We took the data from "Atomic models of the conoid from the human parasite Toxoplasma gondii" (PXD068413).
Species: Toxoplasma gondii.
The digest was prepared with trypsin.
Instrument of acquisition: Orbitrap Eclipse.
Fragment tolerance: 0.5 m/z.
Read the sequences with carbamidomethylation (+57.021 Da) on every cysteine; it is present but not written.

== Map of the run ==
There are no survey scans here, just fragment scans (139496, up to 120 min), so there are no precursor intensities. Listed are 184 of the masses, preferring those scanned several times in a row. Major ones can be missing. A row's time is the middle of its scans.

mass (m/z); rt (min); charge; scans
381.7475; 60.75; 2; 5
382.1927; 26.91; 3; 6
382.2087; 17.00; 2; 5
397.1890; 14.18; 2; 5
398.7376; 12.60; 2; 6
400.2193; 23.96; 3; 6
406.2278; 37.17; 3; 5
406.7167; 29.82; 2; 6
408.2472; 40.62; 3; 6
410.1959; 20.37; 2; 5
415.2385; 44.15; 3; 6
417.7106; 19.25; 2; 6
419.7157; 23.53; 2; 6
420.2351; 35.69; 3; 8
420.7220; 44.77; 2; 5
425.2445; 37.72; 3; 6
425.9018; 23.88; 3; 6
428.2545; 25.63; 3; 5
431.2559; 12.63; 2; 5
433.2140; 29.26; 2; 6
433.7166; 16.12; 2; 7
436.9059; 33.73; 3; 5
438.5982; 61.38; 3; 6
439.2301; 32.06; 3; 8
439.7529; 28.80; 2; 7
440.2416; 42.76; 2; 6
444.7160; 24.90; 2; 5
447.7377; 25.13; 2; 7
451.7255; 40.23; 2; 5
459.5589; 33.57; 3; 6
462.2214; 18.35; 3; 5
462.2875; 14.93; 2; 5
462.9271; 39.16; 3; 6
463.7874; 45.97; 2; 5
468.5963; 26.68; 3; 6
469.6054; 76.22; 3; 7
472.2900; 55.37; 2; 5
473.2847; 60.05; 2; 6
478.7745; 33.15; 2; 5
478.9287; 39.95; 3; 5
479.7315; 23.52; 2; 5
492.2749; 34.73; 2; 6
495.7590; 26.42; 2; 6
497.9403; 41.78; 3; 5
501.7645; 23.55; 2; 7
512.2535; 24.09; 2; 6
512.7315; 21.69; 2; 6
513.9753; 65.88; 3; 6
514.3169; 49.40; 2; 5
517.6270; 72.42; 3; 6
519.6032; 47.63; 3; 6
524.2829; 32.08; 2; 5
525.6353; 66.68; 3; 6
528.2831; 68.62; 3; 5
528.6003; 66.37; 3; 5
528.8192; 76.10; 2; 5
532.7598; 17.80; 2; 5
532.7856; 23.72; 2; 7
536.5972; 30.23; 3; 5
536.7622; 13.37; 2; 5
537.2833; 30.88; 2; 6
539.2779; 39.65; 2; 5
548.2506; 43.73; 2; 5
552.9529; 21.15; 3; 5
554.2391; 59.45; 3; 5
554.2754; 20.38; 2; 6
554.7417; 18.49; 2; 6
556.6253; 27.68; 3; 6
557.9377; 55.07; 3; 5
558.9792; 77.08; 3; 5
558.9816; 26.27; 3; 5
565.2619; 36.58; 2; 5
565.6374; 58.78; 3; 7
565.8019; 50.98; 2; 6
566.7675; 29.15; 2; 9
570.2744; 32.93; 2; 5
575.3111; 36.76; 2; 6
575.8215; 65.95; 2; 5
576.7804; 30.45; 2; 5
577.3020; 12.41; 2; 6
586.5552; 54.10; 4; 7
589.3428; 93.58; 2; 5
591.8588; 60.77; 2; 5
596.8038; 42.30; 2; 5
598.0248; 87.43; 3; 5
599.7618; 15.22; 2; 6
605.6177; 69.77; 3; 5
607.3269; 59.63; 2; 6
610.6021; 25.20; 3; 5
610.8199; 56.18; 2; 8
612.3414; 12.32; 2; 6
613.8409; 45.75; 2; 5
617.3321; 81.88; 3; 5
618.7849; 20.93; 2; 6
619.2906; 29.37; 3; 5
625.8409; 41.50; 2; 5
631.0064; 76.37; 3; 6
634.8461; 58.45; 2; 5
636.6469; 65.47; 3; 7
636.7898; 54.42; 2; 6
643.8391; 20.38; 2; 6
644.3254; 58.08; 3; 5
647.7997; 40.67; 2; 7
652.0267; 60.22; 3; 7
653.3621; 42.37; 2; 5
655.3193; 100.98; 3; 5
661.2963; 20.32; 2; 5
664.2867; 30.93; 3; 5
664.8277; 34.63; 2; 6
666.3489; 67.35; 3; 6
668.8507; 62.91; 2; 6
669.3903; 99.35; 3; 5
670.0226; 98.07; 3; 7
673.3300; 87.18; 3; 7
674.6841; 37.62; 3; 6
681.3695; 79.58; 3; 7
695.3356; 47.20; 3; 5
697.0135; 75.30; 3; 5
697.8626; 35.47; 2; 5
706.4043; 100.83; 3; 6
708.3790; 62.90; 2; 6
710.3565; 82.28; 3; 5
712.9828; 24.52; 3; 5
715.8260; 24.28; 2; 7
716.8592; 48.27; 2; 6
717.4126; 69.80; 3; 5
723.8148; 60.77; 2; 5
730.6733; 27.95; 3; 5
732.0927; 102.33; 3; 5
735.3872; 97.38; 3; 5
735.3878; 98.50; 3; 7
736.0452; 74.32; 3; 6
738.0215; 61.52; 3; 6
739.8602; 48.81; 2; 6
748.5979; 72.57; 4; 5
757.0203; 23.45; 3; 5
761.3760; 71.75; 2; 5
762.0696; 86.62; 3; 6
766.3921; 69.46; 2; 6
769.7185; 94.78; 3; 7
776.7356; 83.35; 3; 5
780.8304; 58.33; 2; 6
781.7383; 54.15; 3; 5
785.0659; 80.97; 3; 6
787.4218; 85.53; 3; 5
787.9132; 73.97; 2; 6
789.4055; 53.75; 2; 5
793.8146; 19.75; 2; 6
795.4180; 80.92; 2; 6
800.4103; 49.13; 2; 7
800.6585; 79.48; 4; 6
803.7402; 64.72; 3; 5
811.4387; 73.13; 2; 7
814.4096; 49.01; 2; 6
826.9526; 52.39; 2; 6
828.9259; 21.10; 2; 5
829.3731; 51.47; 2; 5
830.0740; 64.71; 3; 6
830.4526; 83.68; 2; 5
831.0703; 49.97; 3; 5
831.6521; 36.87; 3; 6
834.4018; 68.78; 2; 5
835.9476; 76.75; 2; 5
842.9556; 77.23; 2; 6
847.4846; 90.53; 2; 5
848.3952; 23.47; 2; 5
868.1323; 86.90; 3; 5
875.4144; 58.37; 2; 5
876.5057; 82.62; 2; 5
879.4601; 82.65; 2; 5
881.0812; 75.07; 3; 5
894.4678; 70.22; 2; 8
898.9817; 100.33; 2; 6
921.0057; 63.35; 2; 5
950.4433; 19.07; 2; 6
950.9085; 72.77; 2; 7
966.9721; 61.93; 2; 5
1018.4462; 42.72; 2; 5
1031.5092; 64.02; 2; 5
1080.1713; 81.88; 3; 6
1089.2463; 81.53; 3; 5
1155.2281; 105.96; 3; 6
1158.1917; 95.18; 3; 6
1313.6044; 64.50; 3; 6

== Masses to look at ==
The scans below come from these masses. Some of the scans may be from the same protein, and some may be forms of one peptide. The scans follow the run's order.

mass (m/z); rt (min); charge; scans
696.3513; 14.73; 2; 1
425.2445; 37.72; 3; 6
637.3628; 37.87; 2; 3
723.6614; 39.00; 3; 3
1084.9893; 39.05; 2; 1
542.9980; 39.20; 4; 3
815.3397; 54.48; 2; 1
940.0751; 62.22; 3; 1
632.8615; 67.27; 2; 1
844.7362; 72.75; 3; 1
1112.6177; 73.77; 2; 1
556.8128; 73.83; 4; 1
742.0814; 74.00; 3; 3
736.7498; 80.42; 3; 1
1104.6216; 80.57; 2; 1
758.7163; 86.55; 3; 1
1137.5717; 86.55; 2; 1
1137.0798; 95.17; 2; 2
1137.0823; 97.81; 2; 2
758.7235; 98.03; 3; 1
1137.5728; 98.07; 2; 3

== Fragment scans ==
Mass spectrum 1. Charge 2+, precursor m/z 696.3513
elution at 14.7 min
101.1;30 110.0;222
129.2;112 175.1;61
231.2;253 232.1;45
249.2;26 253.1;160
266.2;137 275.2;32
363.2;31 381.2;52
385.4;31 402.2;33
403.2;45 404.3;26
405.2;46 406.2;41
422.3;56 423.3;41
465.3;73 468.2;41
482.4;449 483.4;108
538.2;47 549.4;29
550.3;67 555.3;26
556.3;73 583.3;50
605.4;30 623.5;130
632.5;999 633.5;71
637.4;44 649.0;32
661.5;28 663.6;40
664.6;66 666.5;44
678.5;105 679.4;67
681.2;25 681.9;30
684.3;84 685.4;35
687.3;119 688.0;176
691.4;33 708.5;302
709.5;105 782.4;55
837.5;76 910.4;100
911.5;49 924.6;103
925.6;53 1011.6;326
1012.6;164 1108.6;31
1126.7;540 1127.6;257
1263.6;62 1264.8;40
Shortlist:
* KHDSSEPEPPIR: 99%
Ions assigned: 101.1 = a1+, 110.0 = H immonium, 175.1 = y1+, 249.2 = b2-NH3+, 266.2 = b2+, 363.2 = b3-H2O+, 381.2 = b3+, 385.4 = y3+, 465.3 = y4-NH3+, 468.2 = b4+, 482.4 = y4+, 483.4 = y4+ 13C, 538.2 = b5-NH3+, 555.3 = b5+, 623.5 = y11-H2O++, 632.5 = y11++, 666.5 = b6-H2O+, 684.3 = b6+, 685.4 = b6+ 13C, 687.3 = precursor-H2O++, 691.4 = y6-NH3+, 708.5 = y6+, 709.5 = y6+ 13C, 837.5 = y7+, 910.4 = b8+, 911.5 = b8+ 13C, 924.6 = y8+, 925.6 = y8+ 13C, 1011.6 = y9+, 1012.6 = y9+ 13C, 1108.6 = y10-H2O+, 1126.7 = y10+, 1127.6 = y10+ 13C, 1263.6 = y11+, 1264.8 = y11+ 13C

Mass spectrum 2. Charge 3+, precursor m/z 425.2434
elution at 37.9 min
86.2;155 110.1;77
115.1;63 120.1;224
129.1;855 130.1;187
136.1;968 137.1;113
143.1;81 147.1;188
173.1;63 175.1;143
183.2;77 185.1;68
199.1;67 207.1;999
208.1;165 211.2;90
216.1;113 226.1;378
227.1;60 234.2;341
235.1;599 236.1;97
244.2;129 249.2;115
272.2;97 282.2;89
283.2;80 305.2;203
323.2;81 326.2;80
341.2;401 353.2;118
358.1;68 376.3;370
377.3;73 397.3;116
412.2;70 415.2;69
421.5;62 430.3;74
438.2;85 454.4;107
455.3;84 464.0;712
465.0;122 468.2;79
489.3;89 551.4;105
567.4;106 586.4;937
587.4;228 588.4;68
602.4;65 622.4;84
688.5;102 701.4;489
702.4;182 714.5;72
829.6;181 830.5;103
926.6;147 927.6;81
Shortlist:
* AYIPKDPLAASK: 99%
Ions assigned: 86.2 = L/I immonium, 129.1 = y1-H2O+, 136.1 = Y immonium, 147.1 = y1+, 207.1 = a2+, 234.2 = y2+, 235.1 = b2+, 305.2 = y3+, 376.3 = y4+, 377.3 = y4+ 13C, 415.2 = y8++, 464.0 = y9++, 489.3 = y5+, 586.4 = y6+, 587.4 = y6+ 13C, 688.5 = b6+, 701.4 = y7+, 702.4 = y7+ 13C, 829.6 = y8+, 830.5 = y8+ 13C, 926.6 = y9+, 927.6 = y9+ 13C

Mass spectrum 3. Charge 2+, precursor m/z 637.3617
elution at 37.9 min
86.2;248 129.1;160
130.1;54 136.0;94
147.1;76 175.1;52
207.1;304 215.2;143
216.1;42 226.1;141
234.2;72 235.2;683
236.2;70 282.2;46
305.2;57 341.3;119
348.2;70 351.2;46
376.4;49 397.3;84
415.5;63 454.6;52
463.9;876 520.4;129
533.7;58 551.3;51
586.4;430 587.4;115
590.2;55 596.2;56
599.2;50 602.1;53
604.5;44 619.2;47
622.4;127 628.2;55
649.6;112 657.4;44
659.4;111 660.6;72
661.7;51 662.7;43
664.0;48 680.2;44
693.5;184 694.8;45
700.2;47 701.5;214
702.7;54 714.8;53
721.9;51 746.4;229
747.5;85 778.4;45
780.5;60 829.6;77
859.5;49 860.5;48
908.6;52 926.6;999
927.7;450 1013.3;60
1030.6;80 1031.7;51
Same neutral mass as scan 2, in a different charge state and at about the same time. The peaks in common include that scan's y2+, y3+, y4+, y6+, y7+, y8+, y9+ and y9++.
Shortlist:
* AYIPKDPLAASK: 99%
Ions assigned: 86.2 = L/I immonium, 136.0 = Y immonium, 147.1 = y1+, 207.1 = a2+, 234.2 = y2+, 235.2 = b2+, 305.2 = y3+, 348.2 = b3+, 351.2 = y7++, 376.4 = y4+, 463.9 = y9++, 520.4 = y10++, 586.4 = y6+, 587.4 = y6+ 13C, 602.1 = y11++, 701.5 = y7+, 829.6 = y8+, 908.6 = y9-H2O+, 926.6 = y9+, 927.7 = y9+ 13C

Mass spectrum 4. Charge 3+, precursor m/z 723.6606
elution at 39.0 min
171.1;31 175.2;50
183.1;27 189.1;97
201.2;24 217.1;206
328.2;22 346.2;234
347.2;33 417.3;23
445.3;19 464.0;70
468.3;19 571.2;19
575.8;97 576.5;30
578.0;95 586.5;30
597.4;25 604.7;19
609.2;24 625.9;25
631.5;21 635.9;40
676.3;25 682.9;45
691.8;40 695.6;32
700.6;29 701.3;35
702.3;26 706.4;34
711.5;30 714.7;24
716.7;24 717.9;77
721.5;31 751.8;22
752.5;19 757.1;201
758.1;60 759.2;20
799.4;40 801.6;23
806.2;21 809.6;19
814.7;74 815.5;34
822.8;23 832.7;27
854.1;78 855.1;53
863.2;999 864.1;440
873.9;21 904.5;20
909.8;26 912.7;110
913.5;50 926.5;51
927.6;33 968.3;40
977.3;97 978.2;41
Shortlist:
* SEEVPDNEDIDSLEEHRR: 99%
Ions assigned: 175.2 = y1+, 189.1 = a2+, 217.1 = b2+, 328.2 = b3-H2O+, 346.2 = b3+, 445.3 = b4+, 468.3 = y3+, 575.8 = y14+++, 578.0 = y9++, 597.4 = y4+, 757.1 = y12++, 863.2 = y14++, 912.7 = y15++, 926.5 = y7+, 927.6 = y7+ 13C, 977.3 = y16++

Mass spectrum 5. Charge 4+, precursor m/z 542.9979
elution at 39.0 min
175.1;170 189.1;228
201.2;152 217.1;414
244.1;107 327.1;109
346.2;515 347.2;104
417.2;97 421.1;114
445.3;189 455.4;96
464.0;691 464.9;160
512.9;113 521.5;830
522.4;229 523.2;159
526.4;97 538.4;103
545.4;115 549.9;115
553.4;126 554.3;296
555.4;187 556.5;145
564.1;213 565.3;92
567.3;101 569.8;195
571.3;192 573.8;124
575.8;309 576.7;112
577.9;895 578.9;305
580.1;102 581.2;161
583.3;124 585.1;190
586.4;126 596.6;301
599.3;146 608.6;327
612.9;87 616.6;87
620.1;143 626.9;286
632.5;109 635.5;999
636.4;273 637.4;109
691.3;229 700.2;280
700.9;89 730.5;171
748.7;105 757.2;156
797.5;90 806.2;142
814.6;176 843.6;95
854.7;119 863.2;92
Same neutral mass as scan 4, at another charge and at about the same time. Recurring here: scan 4's b2+, b3+, b4+, y1+, y9++, y12++, y14++ and y14+++.
Shortlist:
* SEEVPDNEDIDSLEEHRR: 99%
Ions assigned: 175.1 = y1+, 189.1 = a2+, 217.1 = b2+, 346.2 = b3+, 445.3 = b4+, 464.0 = y7++, 521.5 = y8++, 575.8 = y14+++, 577.9 = y9++, 635.5 = y10++, 700.2 = y11++, 757.2 = y12++, 814.6 = y13++, 863.2 = y14++

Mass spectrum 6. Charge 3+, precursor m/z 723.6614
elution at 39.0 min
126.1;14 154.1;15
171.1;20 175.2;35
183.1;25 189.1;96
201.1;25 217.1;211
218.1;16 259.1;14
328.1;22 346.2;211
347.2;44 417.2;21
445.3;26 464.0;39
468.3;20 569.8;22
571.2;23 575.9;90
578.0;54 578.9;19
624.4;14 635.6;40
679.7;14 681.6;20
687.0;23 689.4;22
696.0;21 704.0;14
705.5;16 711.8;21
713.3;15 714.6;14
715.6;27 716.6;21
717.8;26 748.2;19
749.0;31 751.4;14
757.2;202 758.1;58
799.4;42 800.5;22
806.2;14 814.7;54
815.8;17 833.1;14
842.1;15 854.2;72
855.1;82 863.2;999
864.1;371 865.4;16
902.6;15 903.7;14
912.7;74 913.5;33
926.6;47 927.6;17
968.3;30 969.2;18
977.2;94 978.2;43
The same neutral mass as scan 5, in a different charge state and at about the same time. Recurring here: that scan's b4+, y1+, y9++, y10++, y12++, y13++, y14++ and y14+++.
Shortlist:
* SEEVPDNEDIDSLEEHRR: 99%
Ions assigned: 175.2 = y1+, 189.1 = a2+, 217.1 = b2+, 328.1 = b3-H2O+, 346.2 = b3+, 445.3 = b4+, 468.3 = y3+, 575.9 = y14+++, 578.0 = y9++, 635.6 = y10++, 717.8 = precursor-H2O+++, 757.2 = y12++, 814.7 = y13++, 863.2 = y14++, 912.7 = y15++, 926.6 = y7+, 927.6 = y7+ 13C, 977.2 = y16++

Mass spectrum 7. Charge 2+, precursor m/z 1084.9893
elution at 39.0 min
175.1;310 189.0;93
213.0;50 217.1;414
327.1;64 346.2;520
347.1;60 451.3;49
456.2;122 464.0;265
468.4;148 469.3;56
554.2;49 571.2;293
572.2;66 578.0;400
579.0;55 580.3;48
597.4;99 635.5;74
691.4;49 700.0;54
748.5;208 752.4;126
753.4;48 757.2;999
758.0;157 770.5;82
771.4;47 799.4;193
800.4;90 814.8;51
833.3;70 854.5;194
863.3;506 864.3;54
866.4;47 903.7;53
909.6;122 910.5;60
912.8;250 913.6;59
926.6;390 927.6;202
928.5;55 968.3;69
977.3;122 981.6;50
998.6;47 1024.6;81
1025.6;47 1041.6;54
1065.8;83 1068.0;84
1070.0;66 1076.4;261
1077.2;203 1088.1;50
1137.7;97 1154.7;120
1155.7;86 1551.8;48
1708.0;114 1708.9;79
The same neutral mass as scan 5, at another charge and at about the same time. Recurring here: scan 5's b2+, b3+, y1+, y9++, y10++, y11++, y12++ and y14++.
Shortlist:
* SEEVPDNEDIDSLEEHRR: 99%
Ions assigned: 175.1 = y1+, 189.0 = a2+, 217.1 = b2+, 346.2 = b3+, 451.3 = y3-NH3+, 468.4 = y3+, 469.3 = y3+ 13C, 578.0 = y9++, 580.3 = y4-NH3+, 597.4 = y4+, 635.5 = y10++, 700.0 = y11++, 757.2 = y12++, 771.4 = b7+, 863.3 = y14++, 909.6 = y7-NH3+, 910.5 = y7-NH3+ 13C, 912.8 = y15++, 926.6 = y7+, 927.6 = y7+ 13C, 977.3 = y16++, 1024.6 = y8-NH3+, 1025.6 = y8-NH3+ 13C, 1041.6 = y8+, 1076.4 = precursor-H2O++, 1137.7 = y9-NH3+, 1154.7 = y9+, 1155.7 = y9+ 13C

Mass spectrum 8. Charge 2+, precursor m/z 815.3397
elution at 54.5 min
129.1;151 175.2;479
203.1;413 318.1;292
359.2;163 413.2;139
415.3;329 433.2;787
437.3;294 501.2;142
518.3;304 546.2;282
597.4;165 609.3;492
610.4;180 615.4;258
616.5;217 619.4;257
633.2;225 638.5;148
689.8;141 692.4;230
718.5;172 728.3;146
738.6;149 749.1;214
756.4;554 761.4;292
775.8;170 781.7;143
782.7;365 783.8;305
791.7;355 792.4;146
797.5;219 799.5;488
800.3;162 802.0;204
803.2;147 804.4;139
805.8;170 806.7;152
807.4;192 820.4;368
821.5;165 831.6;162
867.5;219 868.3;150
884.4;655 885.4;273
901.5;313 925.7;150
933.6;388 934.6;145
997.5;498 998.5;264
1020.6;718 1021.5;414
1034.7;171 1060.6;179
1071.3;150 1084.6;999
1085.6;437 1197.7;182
Shortlist:
* SDDDLSLQM(ox)GDFDR: 99%
Ions assigned: 175.2 = y1+ or a2+, 203.1 = b2+, 318.1 = b3+, 433.2 = b4+, 437.3 = y3+, 518.3 = a5+, 546.2 = b5+, 609.3 = y5+, 610.4 = y5+ 13C, 633.2 = b6+, 728.3 = b7-H2O+, 756.4 = y6+, 884.4 = y7+, 885.4 = y7+ 13C, 997.5 = y8+, 998.5 = y8+ 13C, 1060.6 = b10-H2O+, 1084.6 = y9+, 1085.6 = y9+ 13C, 1197.7 = y10+

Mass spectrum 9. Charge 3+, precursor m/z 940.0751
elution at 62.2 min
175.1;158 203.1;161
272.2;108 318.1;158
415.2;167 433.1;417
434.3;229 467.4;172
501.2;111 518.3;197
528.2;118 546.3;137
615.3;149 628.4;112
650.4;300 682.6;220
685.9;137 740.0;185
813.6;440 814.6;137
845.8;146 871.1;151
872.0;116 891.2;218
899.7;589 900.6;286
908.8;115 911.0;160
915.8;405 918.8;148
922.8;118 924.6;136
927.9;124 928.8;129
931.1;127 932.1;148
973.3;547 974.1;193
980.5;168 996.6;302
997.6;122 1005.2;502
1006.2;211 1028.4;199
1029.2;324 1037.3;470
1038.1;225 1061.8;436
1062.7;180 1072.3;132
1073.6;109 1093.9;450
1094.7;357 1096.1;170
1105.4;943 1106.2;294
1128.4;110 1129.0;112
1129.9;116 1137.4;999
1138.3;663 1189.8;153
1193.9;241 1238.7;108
Against scan 8, the neutral mass is about 1188.54 Da heavier. The peaks in common include that scan's b2+, b3+, b4+ and b5+.
Shortlist:
* SDDDLSLQM(ox)GDFDRLNGGTDSETGTR: 99%
Ions assigned: 175.1 = y1+ or a2+, 203.1 = b2+, 318.1 = b3+, 415.2 = b4-H2O+, 433.1 = b4+, 434.3 = y4+, 518.3 = a5+, 528.2 = b5-H2O+, 546.3 = b5+, 615.3 = b6-H2O+, 650.4 = y6+, 682.6 = y13++, 740.0 = y14++, 813.6 = y15++, 871.1 = y16++, 899.7 = y17++, 973.3 = y18++, 980.5 = y10+, 1037.3 = y19++, 1093.9 = y20++, 1137.4 = y21++, 1193.9 = y22++

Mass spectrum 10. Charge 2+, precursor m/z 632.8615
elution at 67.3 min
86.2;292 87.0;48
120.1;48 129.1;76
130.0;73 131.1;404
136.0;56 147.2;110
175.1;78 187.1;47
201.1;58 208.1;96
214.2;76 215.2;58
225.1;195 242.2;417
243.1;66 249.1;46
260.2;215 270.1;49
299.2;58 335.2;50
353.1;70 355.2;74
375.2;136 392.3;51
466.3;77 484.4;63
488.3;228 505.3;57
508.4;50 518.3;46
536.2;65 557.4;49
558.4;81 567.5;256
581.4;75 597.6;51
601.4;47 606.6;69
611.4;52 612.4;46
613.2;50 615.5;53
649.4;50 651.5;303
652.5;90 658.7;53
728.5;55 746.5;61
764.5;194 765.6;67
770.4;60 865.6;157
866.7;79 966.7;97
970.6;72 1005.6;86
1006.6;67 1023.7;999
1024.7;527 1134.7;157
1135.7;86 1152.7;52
Shortlist:
* LQGTTLYLDLK: 99%
Ions assigned: 129.1 = y1-H2O+, 136.0 = Y immonium, 147.2 = y1+, 214.2 = a2+, 225.1 = b2-NH3+, 242.2 = b2+, 260.2 = y2+, 299.2 = b3+, 375.2 = y3+, 488.3 = y4+, 567.5 = y10-H2O++, 651.5 = y5+, 652.5 = y5+ 13C, 746.5 = y6-H2O+, 764.5 = y6+, 765.6 = y6+ 13C, 865.6 = y7+, 866.7 = y7+ 13C, 966.7 = y8+, 1005.6 = b9+, 1023.7 = y9+, 1024.7 = y9+ 13C, 1134.7 = y10-NH3+, 1135.7 = y10-NH3+ 13C

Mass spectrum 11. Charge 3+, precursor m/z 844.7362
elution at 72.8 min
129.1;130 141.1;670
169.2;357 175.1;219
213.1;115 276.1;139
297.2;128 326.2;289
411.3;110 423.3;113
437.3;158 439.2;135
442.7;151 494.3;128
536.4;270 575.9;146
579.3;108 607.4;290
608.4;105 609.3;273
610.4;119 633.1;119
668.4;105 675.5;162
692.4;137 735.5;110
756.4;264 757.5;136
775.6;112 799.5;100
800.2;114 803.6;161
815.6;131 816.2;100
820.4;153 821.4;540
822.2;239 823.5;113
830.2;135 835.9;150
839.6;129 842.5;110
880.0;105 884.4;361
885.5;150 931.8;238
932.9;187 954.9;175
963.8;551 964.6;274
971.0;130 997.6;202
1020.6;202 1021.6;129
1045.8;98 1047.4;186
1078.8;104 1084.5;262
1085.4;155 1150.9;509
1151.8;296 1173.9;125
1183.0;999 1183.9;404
Relative to scan 8, the neutral mass is about 902.52 Da heavier. Recurring here: scan 8's y3+, y5+, y6+, y7+, y8+ and y9+.
Shortlist:
* APPDLLPAKSDDDLSLQM(ox)GDFDR: 99%
Ions assigned: 141.1 = a2+, 169.2 = b2+, 175.1 = y1+, 437.3 = y3+, 442.7 = y7++, 494.3 = b5+, 607.4 = b6+, 608.4 = b6+ 13C, 609.3 = y5+, 610.4 = y5+ 13C, 668.4 = b13++, 756.4 = y6+, 775.6 = b8+, 815.6 = y14++, 821.4 = y22+++, 884.4 = y7+, 885.5 = y7+ 13C, 963.8 = y17++, 997.6 = y8+, 1084.5 = y9+, 1085.4 = y9+ 13C, 1183.0 = y21++

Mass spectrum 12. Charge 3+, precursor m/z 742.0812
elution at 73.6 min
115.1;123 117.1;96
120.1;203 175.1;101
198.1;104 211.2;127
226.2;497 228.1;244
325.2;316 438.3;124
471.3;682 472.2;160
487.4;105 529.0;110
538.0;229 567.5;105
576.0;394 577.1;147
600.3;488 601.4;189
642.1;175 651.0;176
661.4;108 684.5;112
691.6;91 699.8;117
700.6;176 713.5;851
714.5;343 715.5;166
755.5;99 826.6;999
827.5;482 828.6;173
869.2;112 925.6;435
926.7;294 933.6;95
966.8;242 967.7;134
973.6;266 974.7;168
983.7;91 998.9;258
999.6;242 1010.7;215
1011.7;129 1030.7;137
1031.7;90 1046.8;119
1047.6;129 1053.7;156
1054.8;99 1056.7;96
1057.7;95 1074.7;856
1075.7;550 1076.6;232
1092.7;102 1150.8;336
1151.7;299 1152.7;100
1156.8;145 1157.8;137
Shortlist:
* ALM(ox)RPVAAFTPQVLIEPAQR: 99%
Ions assigned: 120.1 = F immonium, 175.1 = y1+, 471.3 = y4+, 472.2 = y4+ 13C, 487.4 = b9++, 529.0 = b10-H2O++, 538.0 = b10++, 576.0 = y10++, 600.3 = y5+, 601.4 = y5+ 13C, 684.5 = b6+, 699.8 = y12++ or b13++, 713.5 = y6+, 714.5 = y6+ 13C, 755.5 = b7+, 826.6 = y7+ or b8+, 925.6 = y8+, 926.7 = y8+ 13C, 973.6 = b9+, 974.7 = b9+ 13C, 1053.7 = y9+, 1054.8 = y9+ 13C, 1074.7 = b10+, 1075.7 = b10+ 13C, 1150.8 = y10+, 1151.7 = y10+ 13C

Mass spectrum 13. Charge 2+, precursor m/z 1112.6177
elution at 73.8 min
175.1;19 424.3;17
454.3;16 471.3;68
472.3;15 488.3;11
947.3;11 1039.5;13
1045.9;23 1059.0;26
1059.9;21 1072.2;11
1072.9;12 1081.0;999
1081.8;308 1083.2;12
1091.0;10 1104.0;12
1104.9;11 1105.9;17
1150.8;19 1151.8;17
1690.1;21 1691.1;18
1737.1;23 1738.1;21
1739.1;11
Shortlist:
* ALM(ox)RPVAAFTPQVLIEPAQR: 90%
Ions assigned: 175.1 = y1+, 454.3 = y4-NH3+, 488.3 = b4+

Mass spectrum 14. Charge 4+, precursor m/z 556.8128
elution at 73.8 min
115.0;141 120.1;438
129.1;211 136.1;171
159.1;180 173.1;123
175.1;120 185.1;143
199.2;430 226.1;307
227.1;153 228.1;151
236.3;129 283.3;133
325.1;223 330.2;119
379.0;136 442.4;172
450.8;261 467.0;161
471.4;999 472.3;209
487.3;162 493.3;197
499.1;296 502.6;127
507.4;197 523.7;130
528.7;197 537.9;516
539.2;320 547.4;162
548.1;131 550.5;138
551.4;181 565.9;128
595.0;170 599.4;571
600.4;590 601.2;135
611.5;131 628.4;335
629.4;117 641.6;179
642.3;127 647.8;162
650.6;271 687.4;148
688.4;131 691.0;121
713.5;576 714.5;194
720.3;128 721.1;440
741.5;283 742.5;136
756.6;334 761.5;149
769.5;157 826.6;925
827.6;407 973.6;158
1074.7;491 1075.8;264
Same neutral mass as scan 12, in a different charge state and at about the same time. Recurring here: scan 12's b9+, b9++, b10+, b10++, y4+, y5+ and y6+.
Shortlist:
* ALM(ox)RPVAAFTPQVLIEPAQR: 90%
Ions assigned: 120.1 = F immonium, 185.1 = b2+, 471.4 = y4+, 472.3 = y4+ 13C, 487.3 = b9++, 537.9 = b10++, 600.4 = y5+, 601.2 = y5+ 13C, 641.6 = b12-H2O++, 650.6 = b12++, 691.0 = b13-H2O++ or y12-H2O++, 713.5 = y6+, 714.5 = y6+ 13C, 756.6 = b14++, 826.6 = y7+ or b8+, 973.6 = b9+, 1074.7 = b10+, 1075.8 = b10+ 13C

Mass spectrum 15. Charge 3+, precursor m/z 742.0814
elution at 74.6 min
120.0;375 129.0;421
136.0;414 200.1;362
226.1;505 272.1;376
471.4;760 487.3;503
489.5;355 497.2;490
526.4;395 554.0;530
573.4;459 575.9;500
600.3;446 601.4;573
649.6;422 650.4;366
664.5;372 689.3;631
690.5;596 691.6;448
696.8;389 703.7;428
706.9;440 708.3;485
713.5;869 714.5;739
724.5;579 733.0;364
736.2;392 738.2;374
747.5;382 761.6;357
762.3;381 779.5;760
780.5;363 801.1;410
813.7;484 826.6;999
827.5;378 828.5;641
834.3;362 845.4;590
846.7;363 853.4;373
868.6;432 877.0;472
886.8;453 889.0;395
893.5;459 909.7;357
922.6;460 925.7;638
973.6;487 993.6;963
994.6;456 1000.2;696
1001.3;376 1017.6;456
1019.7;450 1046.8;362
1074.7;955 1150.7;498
Same neutral mass as scan 14, at another charge. Recurring here: scan 14's b9+, b9++, b10+, y4+, y5+ and y6+.
Shortlist:
* ALM(ox)RPVAAFTPQVLIEPAQR: 90%
Ions assigned: 471.4 = y4+, 487.3 = b9++, 575.9 = y10++, 600.3 = y5+, 713.5 = y6+, 826.6 = y7+ or b8+, 925.7 = y8+, 973.6 = b9+, 1074.7 = b10+, 1150.7 = y10+

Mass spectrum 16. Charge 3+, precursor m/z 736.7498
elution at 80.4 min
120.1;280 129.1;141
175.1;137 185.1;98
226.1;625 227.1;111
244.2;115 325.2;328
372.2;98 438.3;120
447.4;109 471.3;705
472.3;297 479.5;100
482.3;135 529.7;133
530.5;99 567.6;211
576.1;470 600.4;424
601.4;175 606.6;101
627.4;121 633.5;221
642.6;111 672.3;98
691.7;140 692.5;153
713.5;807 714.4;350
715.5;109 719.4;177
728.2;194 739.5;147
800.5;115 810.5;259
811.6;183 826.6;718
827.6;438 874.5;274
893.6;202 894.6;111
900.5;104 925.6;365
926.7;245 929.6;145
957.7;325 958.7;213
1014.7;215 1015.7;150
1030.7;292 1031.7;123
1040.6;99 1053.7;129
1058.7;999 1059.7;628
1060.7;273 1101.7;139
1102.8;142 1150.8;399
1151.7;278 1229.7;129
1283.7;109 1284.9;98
Compared with scan 12, this peptide measures about 15.99 Da lighter. The peaks in common include that scan's y1+, y4+, y5+, y6+, y8+, y9+, y10+ and y10++. Shifted by that mass, divided by the ion's charge: that scan's b7+ to 739.5, b9+ to 957.7, b9++ to 479.5, b10+ to 1058.7.
Shortlist:
* ALMRPVAAFTPQVLIEPAQR: 99%
Ions assigned: 120.1 = F immonium, 175.1 = y1+, 185.1 = b2+, 471.3 = y4+, 479.5 = b9++, 576.1 = y10++, 600.4 = y5+, 601.4 = y5+ 13C, 633.5 = b12-H2O++, 642.6 = b12++, 713.5 = y6+, 714.4 = y6+ 13C, 739.5 = b7+, 810.5 = b8+, 826.6 = y7+, 827.6 = y7+ 13C, 925.6 = y8+, 926.7 = y8+ 13C, 929.6 = a9+, 957.7 = b9+, 958.7 = b9+ 13C, 1040.6 = b10-H2O+, 1053.7 = y9+, 1058.7 = b10+, 1059.7 = b10+ 13C, 1150.8 = y10+, 1151.7 = y10+ 13C, 1283.7 = b12+, 1284.9 = b12+ 13C

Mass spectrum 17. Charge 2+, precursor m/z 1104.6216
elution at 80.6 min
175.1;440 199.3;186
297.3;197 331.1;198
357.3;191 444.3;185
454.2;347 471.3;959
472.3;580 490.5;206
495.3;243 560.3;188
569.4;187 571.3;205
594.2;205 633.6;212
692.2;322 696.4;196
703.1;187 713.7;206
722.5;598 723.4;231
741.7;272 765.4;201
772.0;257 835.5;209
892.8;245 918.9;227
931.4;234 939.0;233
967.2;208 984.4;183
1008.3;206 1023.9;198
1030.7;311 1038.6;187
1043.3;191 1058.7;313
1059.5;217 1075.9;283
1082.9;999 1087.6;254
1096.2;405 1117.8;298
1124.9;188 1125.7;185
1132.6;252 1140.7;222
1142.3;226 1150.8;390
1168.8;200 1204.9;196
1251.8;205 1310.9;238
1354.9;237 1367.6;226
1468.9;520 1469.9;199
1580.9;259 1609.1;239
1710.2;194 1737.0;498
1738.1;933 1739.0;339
Same neutral mass as scan 16, in a different charge state and at about the same time. Shared peaks include scan 16's b10+, y1+, y4+ and y10+.
Shortlist:
* ALMRPVAAFTPQVLIEPAQR: 99%
Ions assigned: 175.1 = y1+, 357.3 = y3-NH3+, 444.3 = a4+, 454.2 = b4-H2O+ or y4-NH3+, 471.3 = y4+, 569.4 = b5+, 692.2 = b13++, 696.4 = y6-NH3+, 722.5 = b7-NH3+, 723.4 = b7-NH3+ 13C, 1058.7 = b10+, 1059.5 = b10+ 13C, 1150.8 = y10+, 1251.8 = y11+, 1609.1 = b15+, 1737.0 = y16+, 1738.1 = b16+, 1739.0 = b16+ 13C

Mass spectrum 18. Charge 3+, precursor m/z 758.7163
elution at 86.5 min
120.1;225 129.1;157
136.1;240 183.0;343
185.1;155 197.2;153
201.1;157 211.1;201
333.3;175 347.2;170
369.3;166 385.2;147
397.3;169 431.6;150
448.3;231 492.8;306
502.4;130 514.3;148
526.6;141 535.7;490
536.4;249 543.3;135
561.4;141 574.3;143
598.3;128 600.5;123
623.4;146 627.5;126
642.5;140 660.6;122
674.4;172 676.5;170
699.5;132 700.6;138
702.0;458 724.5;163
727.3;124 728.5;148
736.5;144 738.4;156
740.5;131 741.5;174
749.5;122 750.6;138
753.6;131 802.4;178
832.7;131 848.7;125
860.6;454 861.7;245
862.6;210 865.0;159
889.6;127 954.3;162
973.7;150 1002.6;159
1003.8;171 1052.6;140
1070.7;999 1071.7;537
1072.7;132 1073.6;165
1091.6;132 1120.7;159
Shortlist:
* STVENGEDTSALPLGELLN(deam)SVK: 90%
Ions assigned: 333.3 = y3+, 448.3 = y4+, 514.3 = b5-NH3+, 535.7 = y10++, 561.4 = y5+, 642.5 = b13-H2O++, 674.4 = y6+, 736.5 = b15++, 848.7 = b17-H2O++, 860.6 = y8+, 861.7 = y8+ 13C, 973.7 = y9+, 1052.6 = y10-H2O+, 1070.7 = y10+, 1071.7 = y10+ 13C, 1073.6 = b11-H2O+, 1091.6 = b11+

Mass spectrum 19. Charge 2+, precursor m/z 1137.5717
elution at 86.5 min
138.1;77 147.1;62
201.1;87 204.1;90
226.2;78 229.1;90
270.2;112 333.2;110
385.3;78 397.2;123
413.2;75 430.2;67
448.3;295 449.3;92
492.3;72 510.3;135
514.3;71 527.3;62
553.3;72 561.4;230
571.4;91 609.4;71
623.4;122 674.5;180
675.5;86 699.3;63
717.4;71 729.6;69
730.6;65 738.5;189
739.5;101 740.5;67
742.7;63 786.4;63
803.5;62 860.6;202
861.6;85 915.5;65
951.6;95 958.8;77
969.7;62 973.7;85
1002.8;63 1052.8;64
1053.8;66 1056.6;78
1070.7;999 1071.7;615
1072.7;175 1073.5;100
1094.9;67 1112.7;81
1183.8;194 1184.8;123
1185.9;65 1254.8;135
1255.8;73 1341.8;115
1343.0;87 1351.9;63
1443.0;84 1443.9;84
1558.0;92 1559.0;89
Same neutral mass as scan 18, at another charge and at about the same time. Recurring here: that scan's y3+, y4+, y5+, y6+, y8+, y9+ and y10+.
Shortlist:
* STVENGEDTSALPLGELLN(deam)SVK: 98%
Ions assigned: 147.1 = y1+, 270.2 = b3-H2O+, 333.2 = y3+, 448.3 = y4+, 449.3 = y4+ 13C, 514.3 = b5-NH3+, 561.4 = y5+, 571.4 = b6-NH3+, 674.5 = y6+, 675.5 = y6+ 13C, 699.3 = b7-H2O+, 717.4 = b7+, 803.5 = y7+, 860.6 = y8+, 861.6 = y8+ 13C, 915.5 = b9-H2O+, 973.7 = y9+, 1052.8 = y10-H2O+, 1053.8 = y10-NH3+, 1070.7 = y10+, 1071.7 = y10+ 13C, 1183.8 = y11+, 1184.8 = y11+ 13C, 1254.8 = y12+, 1255.8 = y12+ 13C, 1341.8 = y13+, 1343.0 = y13+ 13C, 1443.0 = y14+, 1443.9 = y14+ 13C, 1558.0 = y15+, 1559.0 = y15+ 13C

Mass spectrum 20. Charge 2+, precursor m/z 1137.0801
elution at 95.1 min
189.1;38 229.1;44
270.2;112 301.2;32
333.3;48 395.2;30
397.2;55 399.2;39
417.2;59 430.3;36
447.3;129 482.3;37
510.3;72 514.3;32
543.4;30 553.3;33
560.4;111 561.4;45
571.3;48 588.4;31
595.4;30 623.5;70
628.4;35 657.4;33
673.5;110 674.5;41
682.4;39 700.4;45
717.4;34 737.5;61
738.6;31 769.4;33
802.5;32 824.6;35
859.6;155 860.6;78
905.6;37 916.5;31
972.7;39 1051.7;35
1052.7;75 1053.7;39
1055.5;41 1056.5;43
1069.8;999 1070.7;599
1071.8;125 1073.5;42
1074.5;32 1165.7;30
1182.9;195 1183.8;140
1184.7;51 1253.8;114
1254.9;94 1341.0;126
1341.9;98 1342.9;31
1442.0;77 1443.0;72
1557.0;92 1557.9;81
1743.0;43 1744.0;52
Shortlist:
* STVENGEDTSALPLGELLNSVK: 99%
Ions assigned: 189.1 = b2+, 270.2 = b3-H2O+, 333.3 = y3+, 399.2 = b4-H2O+, 417.2 = b4+, 430.3 = y4-NH3+, 447.3 = y4+, 514.3 = b5-NH3+, 543.4 = y5-NH3+, 560.4 = y5+, 561.4 = y5+ 13C, 571.3 = b6-NH3+, 588.4 = b6+, 673.5 = y6+, 674.5 = y6+ 13C, 700.4 = b7-NH3+, 717.4 = b7+, 802.5 = y7+, 859.6 = y8+, 860.6 = y8+ 13C, 916.5 = b9-NH3+, 972.7 = y9+, 1051.7 = y10-H2O+, 1052.7 = y10-NH3+, 1053.7 = y10-NH3+ 13C, 1069.8 = y10+, 1070.7 = y10+ 13C, 1073.5 = b11-H2O+, 1165.7 = y11-NH3+, 1182.9 = y11+, 1183.8 = y11+ 13C, 1253.8 = y12+, 1254.9 = y12+ 13C, 1341.0 = y13+, 1341.9 = y13+ 13C, 1442.0 = y14+, 1443.0 = y14+ 13C, 1557.0 = y15+, 1557.9 = y15+ 13C, 1743.0 = y17+, 1744.0 = y17+ 13C

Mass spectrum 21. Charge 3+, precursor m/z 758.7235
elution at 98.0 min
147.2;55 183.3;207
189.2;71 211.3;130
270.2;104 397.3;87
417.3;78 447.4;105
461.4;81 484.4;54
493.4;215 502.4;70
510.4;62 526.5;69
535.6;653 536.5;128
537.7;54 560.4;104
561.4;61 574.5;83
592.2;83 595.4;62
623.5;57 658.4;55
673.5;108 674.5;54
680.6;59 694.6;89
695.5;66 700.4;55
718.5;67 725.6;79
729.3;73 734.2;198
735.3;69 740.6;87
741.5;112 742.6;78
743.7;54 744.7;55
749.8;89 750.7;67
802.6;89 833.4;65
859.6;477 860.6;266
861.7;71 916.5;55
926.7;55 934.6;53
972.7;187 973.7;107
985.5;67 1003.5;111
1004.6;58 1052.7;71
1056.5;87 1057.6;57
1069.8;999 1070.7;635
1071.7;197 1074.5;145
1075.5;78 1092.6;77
Shortlist:
* STVENGEDTSALPLGELLNSVK picked at isotope +1: 55%
* STVEN(deam)GEDTSALPLGELLNSVK: 45%
Ions assigned, assuming the first: 147.2 = y1+, 189.2 = b2+, 270.2 = b3-H2O+, 417.3 = b4+, 447.4 = y4+, 535.6 = y10++, 560.4 = y5+, 592.2 = y11++, 673.5 = y6+, 674.5 = y6+ 13C, 700.4 = b7-NH3+, 802.6 = y7+, 859.6 = y8+, 860.6 = y8+ 13C, 916.5 = b9-NH3+, 972.7 = y9+, 973.7 = y9+ 13C, 1003.5 = b10-NH3+, 1004.6 = b10-NH3+ 13C, 1052.7 = y10-NH3+, 1069.8 = y10+, 1070.7 = y10+ 13C, 1074.5 = b11-NH3+, 1075.5 = b11-NH3+ 13C

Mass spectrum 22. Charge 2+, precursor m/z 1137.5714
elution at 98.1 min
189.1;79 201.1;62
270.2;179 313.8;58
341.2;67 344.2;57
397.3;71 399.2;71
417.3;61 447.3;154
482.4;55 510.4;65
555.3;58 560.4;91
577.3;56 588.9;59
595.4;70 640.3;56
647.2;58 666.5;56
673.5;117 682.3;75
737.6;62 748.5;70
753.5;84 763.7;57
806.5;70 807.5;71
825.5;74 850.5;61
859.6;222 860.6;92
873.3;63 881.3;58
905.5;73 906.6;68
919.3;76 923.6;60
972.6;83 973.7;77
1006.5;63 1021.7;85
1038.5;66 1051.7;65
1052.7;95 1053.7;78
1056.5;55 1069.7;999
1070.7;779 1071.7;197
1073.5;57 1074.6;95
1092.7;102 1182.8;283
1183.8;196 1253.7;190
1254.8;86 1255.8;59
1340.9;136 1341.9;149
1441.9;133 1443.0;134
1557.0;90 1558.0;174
Against scan 20, this peptide measures about 0.98 Da heavier. The peaks in common include scan 20's y8+, y9+, y10+, y11+, y12+, y13+, y14+ and y15+.
Shortlist:
* STVEN(deam)GEDTSALPLGELLNSVK: 90%
Ions assigned: 189.1 = b2+, 270.2 = b3-H2O+, 399.2 = b4-H2O+, 417.3 = b4+, 447.3 = y4+, 560.4 = y5+, 673.5 = y6+, 859.6 = y8+, 860.6 = y8+ 13C, 972.6 = y9+, 1051.7 = y10-H2O+, 1052.7 = y10-NH3+, 1053.7 = y10-NH3+ 13C, 1069.7 = y10+, 1070.7 = y10+ 13C, 1074.6 = b11-H2O+, 1092.7 = b11+, 1182.8 = y11+, 1183.8 = y11+ 13C, 1253.7 = y12+, 1254.8 = y12+ 13C, 1340.9 = y13+, 1441.9 = y14+, 1443.0 = y14+ 13C, 1557.0 = y15+

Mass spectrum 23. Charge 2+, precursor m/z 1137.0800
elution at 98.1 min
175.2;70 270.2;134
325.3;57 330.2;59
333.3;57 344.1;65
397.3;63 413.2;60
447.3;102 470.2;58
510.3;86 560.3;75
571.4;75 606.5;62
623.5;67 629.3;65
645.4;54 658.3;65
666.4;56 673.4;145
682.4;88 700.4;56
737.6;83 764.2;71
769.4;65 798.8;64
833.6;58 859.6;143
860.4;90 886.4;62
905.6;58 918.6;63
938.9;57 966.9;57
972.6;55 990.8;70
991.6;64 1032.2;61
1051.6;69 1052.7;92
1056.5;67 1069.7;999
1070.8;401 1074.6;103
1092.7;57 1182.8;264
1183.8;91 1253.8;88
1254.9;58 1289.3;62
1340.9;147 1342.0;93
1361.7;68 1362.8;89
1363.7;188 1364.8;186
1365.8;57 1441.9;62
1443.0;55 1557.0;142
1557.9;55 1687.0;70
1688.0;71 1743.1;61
The same precursor as scan 20, but 3 min later. Recurring here: scan 20's y9+, y10+, y11+, y12+, y13+, y14+, y15+ and y17+.
Shortlist:
* STVENGEDTSALPLGELLNSVK: 99%
Ions assigned: 270.2 = b3-H2O+, 333.3 = y3+, 447.3 = y4+, 571.4 = b6-NH3+, 673.4 = y6+, 700.4 = b7-NH3+, 859.6 = y8+, 860.4 = y8+ 13C, 905.6 = a9+, 972.6 = y9+, 1051.6 = y10-H2O+, 1052.7 = y10-NH3+, 1069.7 = y10+, 1070.8 = y10+ 13C, 1074.6 = b11-NH3+, 1182.8 = y11+, 1183.8 = y11+ 13C, 1253.8 = y12+, 1254.9 = y12+ 13C, 1340.9 = y13+, 1342.0 = y13+ 13C, 1441.9 = y14+, 1443.0 = y14+ 13C, 1557.0 = y15+, 1557.9 = y15+ 13C, 1743.1 = y17+

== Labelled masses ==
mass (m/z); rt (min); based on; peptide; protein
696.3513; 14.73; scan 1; KHDSSEPEPPIR; Uncharacterized protein (A0A125YIK6)
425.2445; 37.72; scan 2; AYIPKDPLAASK; Uncharacterized protein (A0A125YIK6)
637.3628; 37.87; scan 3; AYIPKDPLAASK; Uncharacterized protein (A0A125YIK6)
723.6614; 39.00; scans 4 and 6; SEEVPDNEDIDSLEEHRR; Uncharacterized protein (A0A125YIK6)
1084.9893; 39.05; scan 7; SEEVPDNEDIDSLEEHRR; Uncharacterized protein (A0A125YIK6)
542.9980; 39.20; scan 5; SEEVPDNEDIDSLEEHRR; Uncharacterized protein (A0A125YIK6)
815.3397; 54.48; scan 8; SDDDLSLQM(ox)GDFDR; Uncharacterized protein (A0A125YIK6)
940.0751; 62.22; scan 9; SDDDLSLQM(ox)GDFDRLNGGTDSETGTR; Uncharacterized protein (A0A125YIK6)
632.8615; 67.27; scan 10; LQGTTLYLDLK; Uncharacterized protein (A0A125YIK6)
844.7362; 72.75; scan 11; APPDLLPAKSDDDLSLQM(ox)GDFDR; Uncharacterized protein (A0A125YIK6)
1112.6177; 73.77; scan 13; ALM(ox)RPVAAFTPQVLIEPAQR; Uncharacterized protein (A0A125YIK6)
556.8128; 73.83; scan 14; ALM(ox)RPVAAFTPQVLIEPAQR; Uncharacterized protein (A0A125YIK6)
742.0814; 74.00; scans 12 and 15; ALM(ox)RPVAAFTPQVLIEPAQR; Uncharacterized protein (A0A125YIK6)
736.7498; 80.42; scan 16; ALMRPVAAFTPQVLIEPAQR; Uncharacterized protein (A0A125YIK6)
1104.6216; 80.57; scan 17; ALMRPVAAFTPQVLIEPAQR; Uncharacterized protein (A0A125YIK6)
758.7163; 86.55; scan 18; STVENGEDTSALPLGELLN(deam)SVK; Uncharacterized protein (A0A125YIK6)
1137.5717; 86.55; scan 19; STVENGEDTSALPLGELLN(deam)SVK; Uncharacterized protein (A0A125YIK6)
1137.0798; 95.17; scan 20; STVENGEDTSALPLGELLNSVK; Uncharacterized protein (A0A125YIK6)
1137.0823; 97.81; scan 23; STVENGEDTSALPLGELLNSVK; Uncharacterized protein (A0A125YIK6)
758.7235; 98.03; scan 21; STVENGEDTSALPLGELLNSVK picked at isotope +1 (uncertain); Uncharacterized protein (A0A125YIK6)
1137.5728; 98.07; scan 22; STVEN(deam)GEDTSALPLGELLNSVK; Uncharacterized protein (A0A125YIK6)

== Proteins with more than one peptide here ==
- Scans 1, 2, 3, 4, 5, 6, 7, 8, 9, 10, 11, 12, 13, 14, 15, 16, 17, 18, 19, 20, 21, 22 and 23: 9 peptides of Uncharacterized protein (TGME49_295420, A0A125YIK6). These scans cover residues 22-33, 81-91, 124-135, 188-207, 214-235, 239-273 and 307-324 of its 735 residues.